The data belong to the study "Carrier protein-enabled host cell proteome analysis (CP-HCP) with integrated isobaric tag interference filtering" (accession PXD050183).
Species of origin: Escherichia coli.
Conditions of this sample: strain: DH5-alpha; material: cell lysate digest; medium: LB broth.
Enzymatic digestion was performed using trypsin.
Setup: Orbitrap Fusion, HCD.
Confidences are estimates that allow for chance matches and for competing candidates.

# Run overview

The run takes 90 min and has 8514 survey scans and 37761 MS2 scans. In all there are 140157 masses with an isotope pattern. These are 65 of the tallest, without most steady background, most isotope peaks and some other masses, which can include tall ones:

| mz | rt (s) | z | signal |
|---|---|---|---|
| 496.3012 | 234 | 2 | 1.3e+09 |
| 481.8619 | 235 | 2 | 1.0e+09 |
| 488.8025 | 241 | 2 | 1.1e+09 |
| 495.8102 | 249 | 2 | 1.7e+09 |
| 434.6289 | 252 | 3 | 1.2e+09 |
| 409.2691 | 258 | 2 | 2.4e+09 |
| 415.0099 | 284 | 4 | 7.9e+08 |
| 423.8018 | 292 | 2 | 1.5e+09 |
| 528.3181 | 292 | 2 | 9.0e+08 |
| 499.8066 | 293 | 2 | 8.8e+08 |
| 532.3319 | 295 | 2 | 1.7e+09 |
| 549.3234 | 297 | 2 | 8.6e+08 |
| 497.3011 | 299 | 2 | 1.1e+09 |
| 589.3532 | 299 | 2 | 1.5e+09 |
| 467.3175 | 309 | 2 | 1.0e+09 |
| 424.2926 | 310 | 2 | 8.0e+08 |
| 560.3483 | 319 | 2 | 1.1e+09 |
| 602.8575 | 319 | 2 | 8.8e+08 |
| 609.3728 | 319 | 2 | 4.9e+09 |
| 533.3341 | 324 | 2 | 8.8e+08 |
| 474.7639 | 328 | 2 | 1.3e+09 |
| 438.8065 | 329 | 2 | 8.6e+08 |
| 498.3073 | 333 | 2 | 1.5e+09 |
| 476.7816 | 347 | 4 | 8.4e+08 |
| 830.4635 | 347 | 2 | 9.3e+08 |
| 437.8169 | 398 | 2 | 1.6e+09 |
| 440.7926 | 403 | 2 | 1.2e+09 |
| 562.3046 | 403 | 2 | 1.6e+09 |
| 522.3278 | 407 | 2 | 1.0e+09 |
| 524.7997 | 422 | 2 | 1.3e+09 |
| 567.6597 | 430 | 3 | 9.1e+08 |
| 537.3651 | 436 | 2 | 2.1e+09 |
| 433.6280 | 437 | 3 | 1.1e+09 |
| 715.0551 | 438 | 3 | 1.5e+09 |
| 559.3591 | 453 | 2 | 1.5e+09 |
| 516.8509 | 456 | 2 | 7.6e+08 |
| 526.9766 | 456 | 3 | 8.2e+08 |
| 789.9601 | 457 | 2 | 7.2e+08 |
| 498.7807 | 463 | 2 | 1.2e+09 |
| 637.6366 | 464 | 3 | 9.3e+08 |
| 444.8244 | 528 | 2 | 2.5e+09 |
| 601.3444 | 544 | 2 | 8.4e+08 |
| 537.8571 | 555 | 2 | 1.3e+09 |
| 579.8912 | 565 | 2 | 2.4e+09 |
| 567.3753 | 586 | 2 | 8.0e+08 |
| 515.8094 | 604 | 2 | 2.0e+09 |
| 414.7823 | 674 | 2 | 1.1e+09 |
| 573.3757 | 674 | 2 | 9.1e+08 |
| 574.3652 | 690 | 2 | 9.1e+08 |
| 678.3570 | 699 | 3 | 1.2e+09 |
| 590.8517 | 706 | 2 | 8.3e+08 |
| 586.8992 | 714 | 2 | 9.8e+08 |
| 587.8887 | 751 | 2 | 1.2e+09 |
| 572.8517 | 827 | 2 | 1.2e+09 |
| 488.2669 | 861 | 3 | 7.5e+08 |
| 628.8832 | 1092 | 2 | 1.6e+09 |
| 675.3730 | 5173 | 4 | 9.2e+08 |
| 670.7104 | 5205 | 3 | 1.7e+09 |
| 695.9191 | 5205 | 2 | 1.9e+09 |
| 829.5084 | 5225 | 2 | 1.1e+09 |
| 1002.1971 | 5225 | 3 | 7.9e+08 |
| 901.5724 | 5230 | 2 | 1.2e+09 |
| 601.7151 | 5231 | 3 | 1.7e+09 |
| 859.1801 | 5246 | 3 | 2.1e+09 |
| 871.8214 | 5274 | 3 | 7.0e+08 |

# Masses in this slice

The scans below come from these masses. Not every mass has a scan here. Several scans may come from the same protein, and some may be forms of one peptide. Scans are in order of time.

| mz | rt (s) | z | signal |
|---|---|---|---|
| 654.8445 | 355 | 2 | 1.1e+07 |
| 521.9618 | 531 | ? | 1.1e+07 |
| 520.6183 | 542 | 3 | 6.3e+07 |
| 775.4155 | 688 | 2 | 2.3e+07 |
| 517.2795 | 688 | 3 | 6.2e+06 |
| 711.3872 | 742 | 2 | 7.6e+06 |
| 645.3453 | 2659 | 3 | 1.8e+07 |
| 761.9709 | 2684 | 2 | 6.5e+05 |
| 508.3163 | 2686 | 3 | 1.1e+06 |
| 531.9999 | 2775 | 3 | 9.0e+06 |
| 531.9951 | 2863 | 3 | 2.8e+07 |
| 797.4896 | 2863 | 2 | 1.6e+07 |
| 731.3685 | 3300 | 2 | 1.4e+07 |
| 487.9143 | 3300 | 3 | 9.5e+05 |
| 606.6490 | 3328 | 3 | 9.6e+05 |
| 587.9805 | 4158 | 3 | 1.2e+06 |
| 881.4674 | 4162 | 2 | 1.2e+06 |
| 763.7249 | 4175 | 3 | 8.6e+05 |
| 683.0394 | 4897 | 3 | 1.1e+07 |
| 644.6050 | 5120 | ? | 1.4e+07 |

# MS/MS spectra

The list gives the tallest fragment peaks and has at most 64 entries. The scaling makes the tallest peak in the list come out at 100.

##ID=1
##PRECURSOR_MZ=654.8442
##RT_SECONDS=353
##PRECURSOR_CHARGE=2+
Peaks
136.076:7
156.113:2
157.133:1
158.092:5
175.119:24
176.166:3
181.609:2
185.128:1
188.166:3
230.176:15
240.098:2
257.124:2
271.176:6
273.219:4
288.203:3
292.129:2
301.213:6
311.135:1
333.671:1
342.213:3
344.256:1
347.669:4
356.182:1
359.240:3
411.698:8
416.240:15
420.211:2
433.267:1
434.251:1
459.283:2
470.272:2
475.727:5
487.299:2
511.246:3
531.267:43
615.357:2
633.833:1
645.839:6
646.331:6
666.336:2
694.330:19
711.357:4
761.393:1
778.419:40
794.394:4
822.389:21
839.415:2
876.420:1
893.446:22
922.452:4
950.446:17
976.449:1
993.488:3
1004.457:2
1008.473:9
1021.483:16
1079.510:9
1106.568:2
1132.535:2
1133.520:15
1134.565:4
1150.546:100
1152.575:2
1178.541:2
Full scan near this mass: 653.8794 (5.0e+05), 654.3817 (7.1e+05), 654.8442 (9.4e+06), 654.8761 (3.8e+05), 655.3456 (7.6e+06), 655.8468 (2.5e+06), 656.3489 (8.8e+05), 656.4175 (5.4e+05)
ID: [+229.1629]-ADDYQQALR, confident
Peak annotations: 175.119 y1 +R, 288.203 y2 +L, 359.240 y3 +A, 487.299 y4 +Q, 615.357 y5 +Q, 778.419 y6 +Y, 893.446 y7 +D, 1008.473 y8 +D, 694.330 b4, 822.389 b5 +Q, 950.446 b6 +Q, 1021.483 b7 +A, 1134.565 b8 +L, 158.092 y1-NH3, 271.176 y2-NH3, 342.213 y3-NH3, 470.272 y4-NH3, 761.393 y6-NH3, 876.420 y7-NH3, 1004.457 b7-NH3, 922.452 a6, 993.488 a7, 1106.568 a8, 645.839 prec-H2O(2+), 646.331 prec-NH3(2+), 157.133 internal AL-CO, 185.128 internal AL, 257.124 internal QQ, 292.129 internal YQ, 136.076 imm Y

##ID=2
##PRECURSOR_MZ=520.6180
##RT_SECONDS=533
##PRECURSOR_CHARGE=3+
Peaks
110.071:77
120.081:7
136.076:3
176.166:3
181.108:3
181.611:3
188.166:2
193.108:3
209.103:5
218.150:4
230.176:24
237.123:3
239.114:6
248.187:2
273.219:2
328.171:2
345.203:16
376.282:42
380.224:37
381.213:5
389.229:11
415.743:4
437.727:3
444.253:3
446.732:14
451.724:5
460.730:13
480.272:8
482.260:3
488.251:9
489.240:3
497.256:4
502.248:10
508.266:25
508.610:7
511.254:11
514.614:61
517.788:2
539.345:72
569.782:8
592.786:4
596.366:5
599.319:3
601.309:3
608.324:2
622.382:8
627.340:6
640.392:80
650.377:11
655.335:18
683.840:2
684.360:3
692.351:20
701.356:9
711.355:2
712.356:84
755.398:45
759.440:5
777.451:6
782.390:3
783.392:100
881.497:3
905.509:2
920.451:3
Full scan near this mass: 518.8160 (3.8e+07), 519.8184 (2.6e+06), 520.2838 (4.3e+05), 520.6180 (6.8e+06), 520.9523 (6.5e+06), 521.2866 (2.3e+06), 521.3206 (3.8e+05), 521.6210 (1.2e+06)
ID: [+229.1629]-DYFGAHTYK[+229.1629], confident
Peak annotations: 376.282 y1 +K[+229.1629], 539.345 y2 +Y, 640.392 y3 +T, 777.451 y4 +H, 389.229 y4(2+), 905.509 y6 +GA, 608.324 y8(2+) +YF, 345.203 b1 +[+229.1629]-D, 508.266 b2 +Y, 655.335 b3 +F, 712.356 b4 +G, 783.392 b5 +A, 920.451 b6 +H, 460.730 b6(2+), 511.254 b7(2+) +T, 592.786 b8(2+) +Y, 622.382 y3-H2O, 759.440 y4-H2O, 380.224 y4-H2O(2+), 415.743 y5-H2O(2+), 444.253 y6-H2O(2+), 517.788 y7-H2O(2+), 599.319 y8-H2O(2+), 451.724 b6-H2O(2+), 502.248 b7-H2O(2+), 480.272 a2, 627.340 a3, 684.360 a4, 755.398 a5, 514.614 prec-H2O(3+), 181.108 internal AH-CO, 209.103 internal AH, 239.114 internal HT, 110.071 imm H, 120.081 imm F, 136.076 imm Y

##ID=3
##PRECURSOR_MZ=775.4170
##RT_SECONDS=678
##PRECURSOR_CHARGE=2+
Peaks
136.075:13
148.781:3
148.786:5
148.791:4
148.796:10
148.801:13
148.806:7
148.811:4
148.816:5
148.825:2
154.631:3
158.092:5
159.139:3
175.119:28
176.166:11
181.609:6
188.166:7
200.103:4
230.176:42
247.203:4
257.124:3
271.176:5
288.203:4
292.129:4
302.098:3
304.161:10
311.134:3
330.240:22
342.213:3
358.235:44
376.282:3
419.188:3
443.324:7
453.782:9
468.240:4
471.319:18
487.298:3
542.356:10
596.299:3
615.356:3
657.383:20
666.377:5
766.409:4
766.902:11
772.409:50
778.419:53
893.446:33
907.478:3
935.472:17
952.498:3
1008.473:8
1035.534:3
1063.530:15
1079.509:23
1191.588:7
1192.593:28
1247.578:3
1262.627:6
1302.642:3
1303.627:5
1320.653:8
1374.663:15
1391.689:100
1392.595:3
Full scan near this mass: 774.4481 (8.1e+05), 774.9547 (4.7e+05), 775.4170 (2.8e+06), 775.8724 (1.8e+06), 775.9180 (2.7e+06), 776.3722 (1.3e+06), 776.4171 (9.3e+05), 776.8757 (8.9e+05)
Compared with scan 1, this peptide measures about 241.15 Da heavier. Shared peaks include that scan's y1, y2, y4, y5, y6, y7 and y8. Shifted by that mass: that scan's b4 to 935.472 (b6 here), b5 to 1063.530 (b7 here), b6 to 1191.588 (b8 here), b7 to 1262.627 (b9 here).
ID: [+229.1629]-QIADDYQQALR, confident
Peak annotations: 175.119 y1 +R, 288.203 y2 +L, 487.298 y4 +QA, 615.356 y5 +Q, 778.419 y6 +Y, 893.446 y7 +D, 1008.473 y8 +D, 1079.509 y9 +A, 1192.593 y10 +I, 358.235 b1 +[+229.1629]-Q, 471.319 b2 +I, 542.356 b3 +A, 657.383 b4 +D, 772.409 b5 +D, 935.472 b6 +Y, 1063.530 b7 +Q, 1191.588 b8 +Q, 1262.627 b9 +A, 158.092 y1-NH3, 271.176 y2-NH3, 342.213 y3-NH3, 330.240 a1, 443.324 a2, 907.478 a6, 1035.534 a7, 766.409 prec-H2O(2+), 766.902 prec-NH3(2+), 200.103 internal QA, 257.124 internal QQ, 292.129 internal YQ, 302.098 internal ADD, 136.075 imm Y

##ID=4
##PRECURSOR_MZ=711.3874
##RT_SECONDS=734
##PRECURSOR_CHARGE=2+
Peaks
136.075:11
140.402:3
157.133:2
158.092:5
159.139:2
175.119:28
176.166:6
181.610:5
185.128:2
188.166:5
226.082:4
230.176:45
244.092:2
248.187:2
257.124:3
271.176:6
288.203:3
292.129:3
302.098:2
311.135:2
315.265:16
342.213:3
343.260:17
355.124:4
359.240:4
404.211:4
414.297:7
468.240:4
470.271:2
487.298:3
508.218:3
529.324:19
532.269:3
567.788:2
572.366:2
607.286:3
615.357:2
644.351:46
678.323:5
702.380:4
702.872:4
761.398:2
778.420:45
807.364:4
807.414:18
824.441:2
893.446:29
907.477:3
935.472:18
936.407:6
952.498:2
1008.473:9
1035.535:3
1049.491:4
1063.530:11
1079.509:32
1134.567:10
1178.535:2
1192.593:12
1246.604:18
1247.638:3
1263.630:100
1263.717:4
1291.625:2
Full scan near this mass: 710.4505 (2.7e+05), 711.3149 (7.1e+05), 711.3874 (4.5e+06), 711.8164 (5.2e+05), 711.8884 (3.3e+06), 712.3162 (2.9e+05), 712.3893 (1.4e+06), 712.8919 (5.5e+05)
Compared with scan 1, this peptide measures about 113.09 Da heavier. Recurring here: scan 1's y1, y2, y3, y4, y5, y6, y7 and y8. Shifted by that mass: that scan's b4 to 807.414 (b5 here), b5 to 935.472 (b6 here), b6 to 1063.530 (b7 here), b7 to 1134.567 (b8 here), b8 to 1247.638 (b9 here).
ID: [+229.1629]-IADDYQQALR, confident
Peak annotations: 175.119 y1 +R, 288.203 y2 +L, 359.240 y3 +A, 487.298 y4 +Q, 615.357 y5 +Q, 778.420 y6 +Y, 893.446 y7 +D, 1008.473 y8 +D, 1079.509 y9 +A, 343.260 b1 +[+229.1629]-I, 414.297 b2 +A, 529.324 b3 +D, 644.351 b4 +D, 807.414 b5 +Y, 935.472 b6 +Q, 1063.530 b7 +Q, 1134.567 b8 +A, 1247.638 b9 +L, 158.092 y1-NH3, 271.176 y2-NH3, 342.213 y3-NH3, 470.271 y4-NH3, 761.398 y6-NH3, 315.265 a1, 907.477 a6, 1035.535 a7, 702.380 prec-H2O(2+), 702.872 prec-NH3(2+), 157.133 internal AL-CO, 185.128 internal AL, 257.124 internal QQ, 292.129 internal YQ, 302.098 internal ADD, 136.075 imm Y

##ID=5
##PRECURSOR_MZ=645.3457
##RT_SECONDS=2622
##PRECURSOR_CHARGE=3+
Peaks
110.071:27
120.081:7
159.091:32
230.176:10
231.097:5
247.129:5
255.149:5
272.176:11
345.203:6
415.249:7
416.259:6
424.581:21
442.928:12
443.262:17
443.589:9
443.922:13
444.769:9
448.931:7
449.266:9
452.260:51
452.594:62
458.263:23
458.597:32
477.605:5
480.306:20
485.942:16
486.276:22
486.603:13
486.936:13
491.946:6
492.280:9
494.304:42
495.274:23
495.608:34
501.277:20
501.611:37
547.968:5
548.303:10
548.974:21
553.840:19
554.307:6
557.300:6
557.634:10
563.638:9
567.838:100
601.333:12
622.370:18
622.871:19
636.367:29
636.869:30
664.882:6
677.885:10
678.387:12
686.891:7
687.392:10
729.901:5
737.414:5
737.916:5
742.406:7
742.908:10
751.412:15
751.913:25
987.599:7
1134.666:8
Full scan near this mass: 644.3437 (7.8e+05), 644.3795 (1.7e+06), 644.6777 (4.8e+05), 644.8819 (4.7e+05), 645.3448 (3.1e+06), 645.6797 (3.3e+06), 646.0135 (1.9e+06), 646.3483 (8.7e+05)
ID: [+229.1629]-DK[+229.1629]EGVFHTEWLD, confident
Peak annotations: 247.129 y2 +LD, 345.203 b1 +[+229.1629]-D, 416.259 b3(2+) +K[+229.1629]E, 444.769 b4(2+) +G, 987.599 b5 +V, 494.304 b5(2+), 1134.666 b6 +F, 567.838 b6(2+), 636.367 b7(2+) +H, 686.891 b8(2+) +T, 751.412 b9(2+) +E, 677.885 b8-H2O(2+), 678.387 b8-NH3(2+), 742.406 b9-H2O(2+), 742.908 b9-NH3(2+), 110.071 imm H, 120.081 imm F, 159.091 imm W, 636.869 b7(2+) 13C, 687.392 b8(2+) 13C, 751.913 b9(2+) 13C

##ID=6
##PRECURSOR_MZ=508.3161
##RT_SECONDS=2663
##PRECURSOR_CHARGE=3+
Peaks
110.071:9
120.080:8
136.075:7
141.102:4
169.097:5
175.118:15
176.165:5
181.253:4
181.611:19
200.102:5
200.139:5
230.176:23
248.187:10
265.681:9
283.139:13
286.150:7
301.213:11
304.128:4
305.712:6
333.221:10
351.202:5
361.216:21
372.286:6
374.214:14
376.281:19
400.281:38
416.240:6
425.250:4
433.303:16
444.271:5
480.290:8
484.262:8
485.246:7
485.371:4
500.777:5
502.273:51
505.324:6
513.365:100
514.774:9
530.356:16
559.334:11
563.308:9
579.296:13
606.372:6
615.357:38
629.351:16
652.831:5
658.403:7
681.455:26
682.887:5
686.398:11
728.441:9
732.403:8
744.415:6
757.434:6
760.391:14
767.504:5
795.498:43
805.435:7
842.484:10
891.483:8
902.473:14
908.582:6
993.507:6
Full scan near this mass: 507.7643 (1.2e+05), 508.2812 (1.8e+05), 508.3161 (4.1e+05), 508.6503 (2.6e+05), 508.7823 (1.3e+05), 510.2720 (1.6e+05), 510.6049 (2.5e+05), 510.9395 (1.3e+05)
ID: [+229.1629]-AVLPANLIQAQR, confident
Peak annotations: 175.118 y1 +R, 374.214 y3 +AQ, 502.273 y4 +Q, 615.357 y5 +I, 728.441 y6 +L, 842.484 y7 +N, 301.213 b1 +[+229.1629]-A, 400.281 b2 +V, 513.365 b3 +L, 681.455 b5 +PA, 795.498 b6 +N, 908.582 b7 +L, 286.150 y2-NH3, 484.262 y4-H2O, 485.246 y4-NH3, 372.286 a2, 485.371 a3, 767.504 a6, 141.102 internal PA-CO, 169.097 internal PA, 200.102 internal QA, 283.139 internal PAN

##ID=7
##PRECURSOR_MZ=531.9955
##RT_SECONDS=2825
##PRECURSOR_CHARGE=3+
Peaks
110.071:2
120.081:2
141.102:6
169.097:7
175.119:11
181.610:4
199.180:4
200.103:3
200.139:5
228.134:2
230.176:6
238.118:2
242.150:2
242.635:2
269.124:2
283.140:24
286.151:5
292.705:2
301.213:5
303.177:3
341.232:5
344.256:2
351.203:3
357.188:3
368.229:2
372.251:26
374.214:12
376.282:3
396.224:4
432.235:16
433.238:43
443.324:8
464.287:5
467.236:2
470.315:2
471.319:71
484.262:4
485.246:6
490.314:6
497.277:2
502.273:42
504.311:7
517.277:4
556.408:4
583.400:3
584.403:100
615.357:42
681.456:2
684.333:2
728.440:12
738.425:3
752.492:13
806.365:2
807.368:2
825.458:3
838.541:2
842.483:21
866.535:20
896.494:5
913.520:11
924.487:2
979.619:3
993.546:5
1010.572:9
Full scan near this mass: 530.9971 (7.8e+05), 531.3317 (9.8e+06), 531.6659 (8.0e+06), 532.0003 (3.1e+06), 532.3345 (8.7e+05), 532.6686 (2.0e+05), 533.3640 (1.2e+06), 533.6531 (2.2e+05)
Relative to scan 6, the neutral mass is about 71.04 Da heavier. Shared peaks include scan 6's y1, y3, y4, y5, y6 and y7. Shifted by that mass: scan 6's b3 to 584.403 (b4 here), b5 to 752.492 (b6 here), b6 to 866.535 (b7 here), b7 to 979.619 (b8 here).
ID: [+229.1629]-AAVLPANLIQAQR, confident
Peak annotations: 175.119 y1 +R, 303.177 y2 +Q, 374.214 y3 +A, 502.273 y4 +Q, 615.357 y5 +I, 728.440 y6 +L, 842.483 y7 +N, 913.520 y8 +A, 1010.572 y9 +P, 584.403 b4, 681.456 b5 +P, 752.492 b6 +A, 866.535 b7 +N, 979.619 b8 +L, 286.151 y2-NH3, 357.188 y3-NH3, 484.262 y4-H2O, 485.246 y4-NH3, 825.458 y7-NH3, 896.494 y8-NH3, 993.546 y9-NH3, 497.277 y9-NH3(2+), 141.102 internal PA-CO, 169.097 internal PA, 200.103 internal QA, 200.139 internal NL-CO, 228.134 internal NL, 242.150 internal IQ, 283.140 internal PAN, 396.224 internal LPAN

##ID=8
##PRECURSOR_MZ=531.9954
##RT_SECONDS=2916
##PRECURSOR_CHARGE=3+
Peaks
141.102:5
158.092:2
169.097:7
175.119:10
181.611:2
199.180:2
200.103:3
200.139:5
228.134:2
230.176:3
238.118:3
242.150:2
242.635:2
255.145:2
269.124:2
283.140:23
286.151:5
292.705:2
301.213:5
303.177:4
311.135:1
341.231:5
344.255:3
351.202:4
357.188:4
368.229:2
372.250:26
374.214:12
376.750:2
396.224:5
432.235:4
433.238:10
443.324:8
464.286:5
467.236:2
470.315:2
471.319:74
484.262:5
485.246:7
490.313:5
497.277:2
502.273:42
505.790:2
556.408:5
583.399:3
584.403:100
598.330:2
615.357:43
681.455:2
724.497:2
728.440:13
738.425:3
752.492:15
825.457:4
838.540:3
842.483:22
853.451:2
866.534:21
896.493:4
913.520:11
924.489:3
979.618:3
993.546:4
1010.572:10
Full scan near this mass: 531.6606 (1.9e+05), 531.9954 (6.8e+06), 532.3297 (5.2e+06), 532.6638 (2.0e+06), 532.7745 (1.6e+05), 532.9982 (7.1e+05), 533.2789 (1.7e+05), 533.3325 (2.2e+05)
Same precursor as scan 7, but 2 min later. Shared peaks include scan 7's y2, y3, y4, y5, y6, y7, y8 and y9.
ID: [+229.1629]-AAVLPANLIQAQR, confident
Peak annotations: 175.119 y1 +R, 303.177 y2 +Q, 374.214 y3 +A, 502.273 y4 +Q, 615.357 y5 +I, 728.440 y6 +L, 842.483 y7 +N, 913.520 y8 +A, 1010.572 y9 +P, 505.790 y9(2+), 584.403 b4, 681.455 b5 +P, 752.492 b6 +A, 866.534 b7 +N, 979.618 b8 +L, 158.092 y1-NH3, 286.151 y2-NH3, 357.188 y3-NH3, 484.262 y4-H2O, 485.246 y4-NH3, 598.330 y5-NH3, 825.457 y7-NH3, 896.493 y8-NH3, 993.546 y9-NH3, 497.277 y9-NH3(2+), 838.540 a7, 141.102 internal PA-CO, 169.097 internal PA, 200.103 internal QA, 200.139 internal NL-CO, 228.134 internal NL, 242.150 internal IQ, 283.140 internal PAN, 396.224 internal LPAN

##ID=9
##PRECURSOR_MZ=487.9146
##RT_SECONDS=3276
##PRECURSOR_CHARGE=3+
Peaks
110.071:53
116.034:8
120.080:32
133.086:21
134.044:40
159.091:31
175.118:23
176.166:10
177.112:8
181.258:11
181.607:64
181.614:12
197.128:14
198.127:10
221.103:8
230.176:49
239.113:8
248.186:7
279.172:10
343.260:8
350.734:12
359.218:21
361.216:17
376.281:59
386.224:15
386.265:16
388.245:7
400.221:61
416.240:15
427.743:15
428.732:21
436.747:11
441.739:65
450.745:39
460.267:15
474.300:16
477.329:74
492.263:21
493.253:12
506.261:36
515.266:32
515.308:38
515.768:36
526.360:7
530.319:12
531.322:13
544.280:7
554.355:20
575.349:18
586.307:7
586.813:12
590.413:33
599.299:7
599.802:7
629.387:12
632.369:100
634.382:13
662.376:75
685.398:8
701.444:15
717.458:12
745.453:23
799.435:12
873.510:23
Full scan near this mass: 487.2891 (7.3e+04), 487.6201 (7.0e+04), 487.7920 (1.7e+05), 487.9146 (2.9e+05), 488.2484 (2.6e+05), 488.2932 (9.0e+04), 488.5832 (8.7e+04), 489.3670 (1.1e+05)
Relative to scan 5, this peptide measures about 472.29 Da lighter. Moved by the same mass, divided by the ion's charge: scan 5's b5 to 515.308 (b3 here), b6 to 662.376 (b4 here), b7(2+) to 400.221 (b5(2+) here), b8(2+) to 450.745 (b6(2+) here), b9(2+) to 515.266 (b7(2+) here).
ID: [+229.1629]-EGVFHTEWLD, confident
Peak annotations: 134.044 y1 +D, 359.218 b1 +[+229.1629]-E, 416.240 b2 +G, 515.308 b3 +V, 662.376 b4 +F, 799.435 b5 +H, 400.221 b5(2+), 450.745 b6(2+) +T, 515.266 b7(2+) +E, 116.034 y1-H2O, 441.739 b6-H2O(2+), 506.261 b7-H2O(2+), 599.299 b8-H2O(2+), 388.245 a2, 634.382 a4, 110.071 imm H, 120.080 imm F, 159.091 imm W, 515.768 b7(2+) 13C, 599.802 b8-H2O(2+) 13C

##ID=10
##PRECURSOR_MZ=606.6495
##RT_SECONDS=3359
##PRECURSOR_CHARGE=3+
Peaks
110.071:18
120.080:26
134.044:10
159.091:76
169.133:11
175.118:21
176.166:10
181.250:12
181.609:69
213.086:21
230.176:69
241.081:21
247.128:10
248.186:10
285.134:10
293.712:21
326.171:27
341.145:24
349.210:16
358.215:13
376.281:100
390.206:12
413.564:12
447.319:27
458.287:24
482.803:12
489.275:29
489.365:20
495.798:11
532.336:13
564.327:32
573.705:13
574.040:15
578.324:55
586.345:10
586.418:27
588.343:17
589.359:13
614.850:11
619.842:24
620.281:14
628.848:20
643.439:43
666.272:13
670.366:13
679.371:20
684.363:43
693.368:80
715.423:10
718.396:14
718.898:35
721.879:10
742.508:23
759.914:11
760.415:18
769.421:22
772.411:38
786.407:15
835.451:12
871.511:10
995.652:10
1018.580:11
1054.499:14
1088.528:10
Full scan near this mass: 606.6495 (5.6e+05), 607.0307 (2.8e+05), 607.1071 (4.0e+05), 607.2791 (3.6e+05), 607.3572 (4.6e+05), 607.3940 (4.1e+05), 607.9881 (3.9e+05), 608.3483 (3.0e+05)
Compared with scan 5, the neutral mass is about 116.09 Da lighter. Shared peaks include scan 5's y2. Shifted by that mass, divided by the ion's charge: scan 5's b3(2+) to 358.215 (b4(2+) here), b5 to 871.511 (b6 here), b6 to 1018.580 (b7 here), b7(2+) to 578.324 (b8(2+) here), b8(2+) to 628.848 (b9(2+) here).
ID: IDK[+229.1629]EGVFHTEWLD, confident
Peak annotations: 134.044 y1 +D, 247.128 y2 +L, 715.423 b4, 358.215 b4(2+), 871.511 b6 +GV, 1018.580 b7 +F, 578.324 b8(2+) +H, 628.848 b9(2+) +T, 693.368 b10(2+) +E, 786.407 b11(2+) +W, 349.210 b4-H2O(2+), 619.842 b9-H2O(2+), 684.363 b10-H2O(2+), 110.071 imm H, 120.080 imm F, 159.091 imm W

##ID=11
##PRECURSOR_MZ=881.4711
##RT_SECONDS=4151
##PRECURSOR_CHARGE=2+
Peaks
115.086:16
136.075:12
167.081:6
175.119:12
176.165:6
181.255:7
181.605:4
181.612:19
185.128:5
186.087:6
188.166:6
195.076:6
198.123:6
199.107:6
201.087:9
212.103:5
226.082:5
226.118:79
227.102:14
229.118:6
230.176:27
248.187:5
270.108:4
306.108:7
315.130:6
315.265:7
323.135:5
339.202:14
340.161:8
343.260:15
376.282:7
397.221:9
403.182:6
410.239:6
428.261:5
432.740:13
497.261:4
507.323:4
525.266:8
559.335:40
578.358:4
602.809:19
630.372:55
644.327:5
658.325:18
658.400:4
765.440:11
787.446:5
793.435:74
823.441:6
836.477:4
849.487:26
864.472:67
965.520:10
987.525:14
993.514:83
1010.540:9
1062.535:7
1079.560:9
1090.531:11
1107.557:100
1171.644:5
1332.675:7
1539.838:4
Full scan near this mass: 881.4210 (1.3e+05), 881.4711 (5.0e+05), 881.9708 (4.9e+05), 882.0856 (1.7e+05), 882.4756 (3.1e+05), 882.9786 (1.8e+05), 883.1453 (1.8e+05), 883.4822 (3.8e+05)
ID: [+229.1629]-ITDAYAENPQIANL, confident
Peak annotations: 343.260 b1 +[+229.1629]-I, 559.335 b3 +TD, 630.372 b4 +A, 793.435 b5 +Y, 864.472 b6 +A, 993.514 b7 +E, 1107.557 b8 +N, 1332.675 b10 +PQ, 229.118 y2-NH3, 1090.531 b8-NH3, 315.265 a1, 765.440 a5, 836.477 a6, 965.520 a7, 1079.560 a8, 185.128 internal IA, 186.087 internal AN, 198.123 internal PQ-CO, 201.087 internal AE, 212.103 internal NP, 226.118 internal PQ, 315.130 internal AEN, 136.075 imm Y

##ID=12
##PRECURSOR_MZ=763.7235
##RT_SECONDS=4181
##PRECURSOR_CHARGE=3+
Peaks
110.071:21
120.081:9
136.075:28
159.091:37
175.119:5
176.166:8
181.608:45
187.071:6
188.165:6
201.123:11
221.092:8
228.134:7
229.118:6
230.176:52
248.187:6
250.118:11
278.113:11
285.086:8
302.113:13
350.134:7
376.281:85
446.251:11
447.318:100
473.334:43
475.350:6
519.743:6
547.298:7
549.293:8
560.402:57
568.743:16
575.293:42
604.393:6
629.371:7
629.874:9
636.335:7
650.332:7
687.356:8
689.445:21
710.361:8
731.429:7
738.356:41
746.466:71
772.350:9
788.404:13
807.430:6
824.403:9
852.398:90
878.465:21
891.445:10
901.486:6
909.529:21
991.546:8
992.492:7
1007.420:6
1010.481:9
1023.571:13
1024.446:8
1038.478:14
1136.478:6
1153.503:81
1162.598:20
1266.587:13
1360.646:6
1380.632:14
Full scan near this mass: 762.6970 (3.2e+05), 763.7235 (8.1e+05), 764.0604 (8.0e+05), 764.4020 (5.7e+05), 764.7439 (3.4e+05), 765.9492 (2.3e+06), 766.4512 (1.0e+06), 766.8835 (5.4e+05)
ID: [+229.1629]-SEEYNWDLNYGEIAK[+229.1629], confident
Peak annotations: 376.281 y1 +K[+229.1629], 447.318 y2 +A, 560.402 y3 +I, 689.445 y4 +E, 746.466 y5 +G, 909.529 y6 +Y, 1023.571 y7 +N, 446.251 b2 +[+229.1629]-SE, 575.293 b3 +E, 738.356 b4 +Y, 852.398 b5 +N, 1038.478 b6 +W, 1153.503 b7 +D, 1266.587 b8 +L, 1380.632 b9 +N, 1136.478 b7-NH3, 547.298 a3, 710.361 a4, 824.403 a5, 1010.481 a6, 187.071 internal GE, 201.123 internal DL-CO, 221.092 internal YG, 228.134 internal LN, 229.118 internal DL, 250.118 internal YN-CO, 278.113 internal YN, 302.113 internal WD, 136.075 imm Y, 159.091 imm W

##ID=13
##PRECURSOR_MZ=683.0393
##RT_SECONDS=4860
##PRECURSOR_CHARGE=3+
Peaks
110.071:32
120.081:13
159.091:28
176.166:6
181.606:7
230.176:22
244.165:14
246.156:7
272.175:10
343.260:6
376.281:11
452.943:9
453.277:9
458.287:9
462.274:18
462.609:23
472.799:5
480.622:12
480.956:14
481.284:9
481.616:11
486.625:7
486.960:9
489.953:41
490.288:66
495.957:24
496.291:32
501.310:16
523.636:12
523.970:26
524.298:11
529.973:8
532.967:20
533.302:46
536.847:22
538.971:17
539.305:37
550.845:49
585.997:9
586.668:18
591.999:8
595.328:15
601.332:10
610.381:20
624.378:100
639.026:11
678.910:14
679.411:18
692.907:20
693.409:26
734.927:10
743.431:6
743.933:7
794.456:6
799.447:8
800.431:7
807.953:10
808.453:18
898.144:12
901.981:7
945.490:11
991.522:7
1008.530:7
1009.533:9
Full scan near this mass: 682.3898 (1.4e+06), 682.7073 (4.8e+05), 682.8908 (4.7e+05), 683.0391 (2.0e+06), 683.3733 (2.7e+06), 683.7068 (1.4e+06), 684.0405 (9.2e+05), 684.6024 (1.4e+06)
Against scan 10, this peptide measures about 229.17 Da heavier. Shifted by that mass, divided by the ion's charge: scan 10's b4(2+) to 472.799, b8(2+) to 692.907, b9(2+) to 743.431, b10(2+) to 807.953.
ID: [+229.1629]-IDK[+229.1629]EGVFHTEWLD, confident
Peak annotations: 343.260 b1 +[+229.1629]-I, 458.287 b2 +D, 472.799 b4(2+) +K[+229.1629]E, 501.310 b5(2+) +G, 550.845 b6(2+) +V, 624.378 b7(2+) +F, 692.907 b8(2+) +H, 743.431 b9(2+) +T, 807.953 b10(2+) +E, 734.927 b9-NH3(2+), 799.447 b10-NH3(2+), 110.071 imm H, 120.081 imm F, 159.091 imm W, 693.409 b8(2+) 13C, 743.933 b9(2+) 13C, 808.453 b10(2+) 13C

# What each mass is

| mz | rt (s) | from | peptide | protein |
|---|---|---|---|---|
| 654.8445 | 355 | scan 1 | [+229.1629]-ADDYQQALR | gnd |
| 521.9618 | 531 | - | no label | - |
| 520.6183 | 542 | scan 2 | [+229.1629]-DYFGAHTYK[+229.1629] | gnd |
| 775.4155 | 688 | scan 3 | [+229.1629]-QIADDYQQALR | gnd |
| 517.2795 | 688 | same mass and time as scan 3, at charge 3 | [+229.1629]-QIADDYQQALR | gnd |
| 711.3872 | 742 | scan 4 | [+229.1629]-IADDYQQALR | gnd |
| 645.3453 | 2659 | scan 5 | [+229.1629]-DK[+229.1629]EGVFHTEWLD | gnd |
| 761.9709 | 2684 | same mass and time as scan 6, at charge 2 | [+229.1629]-AVLPANLIQAQR | gnd |
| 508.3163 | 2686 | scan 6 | [+229.1629]-AVLPANLIQAQR | gnd |
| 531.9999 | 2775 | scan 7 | [+229.1629]-AAVLPANLIQAQR | gnd |
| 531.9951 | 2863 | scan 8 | [+229.1629]-AAVLPANLIQAQR | gnd |
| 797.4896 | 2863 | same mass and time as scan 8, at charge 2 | [+229.1629]-AAVLPANLIQAQR | gnd |
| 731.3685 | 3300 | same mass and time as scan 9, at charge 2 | [+229.1629]-EGVFHTEWLD | gnd |
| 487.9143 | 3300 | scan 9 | [+229.1629]-EGVFHTEWLD | gnd |
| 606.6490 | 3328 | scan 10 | IDK[+229.1629]EGVFHTEWLD | gnd |
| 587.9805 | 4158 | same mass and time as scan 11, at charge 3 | [+229.1629]-ITDAYAENPQIANL | gnd |
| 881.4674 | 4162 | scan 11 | [+229.1629]-ITDAYAENPQIANL | gnd |
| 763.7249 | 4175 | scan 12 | [+229.1629]-SEEYNWDLNYGEIAK[+229.1629] | gnd |
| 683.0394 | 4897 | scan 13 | [+229.1629]-IDK[+229.1629]EGVFHTEWLD | gnd |
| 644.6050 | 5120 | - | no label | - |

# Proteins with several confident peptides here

- Scans 1, 2, 3, 4, 5, 6, 7, 8, 9, 10, 11, 12 and 13: 11 peptides of 6-phosphogluconate dehydrogenase, decarboxylating (gnd, P00350). These scans cover residues 344-358, 374-387, 395-405, 433-454 and 456-468 of its 468 residues.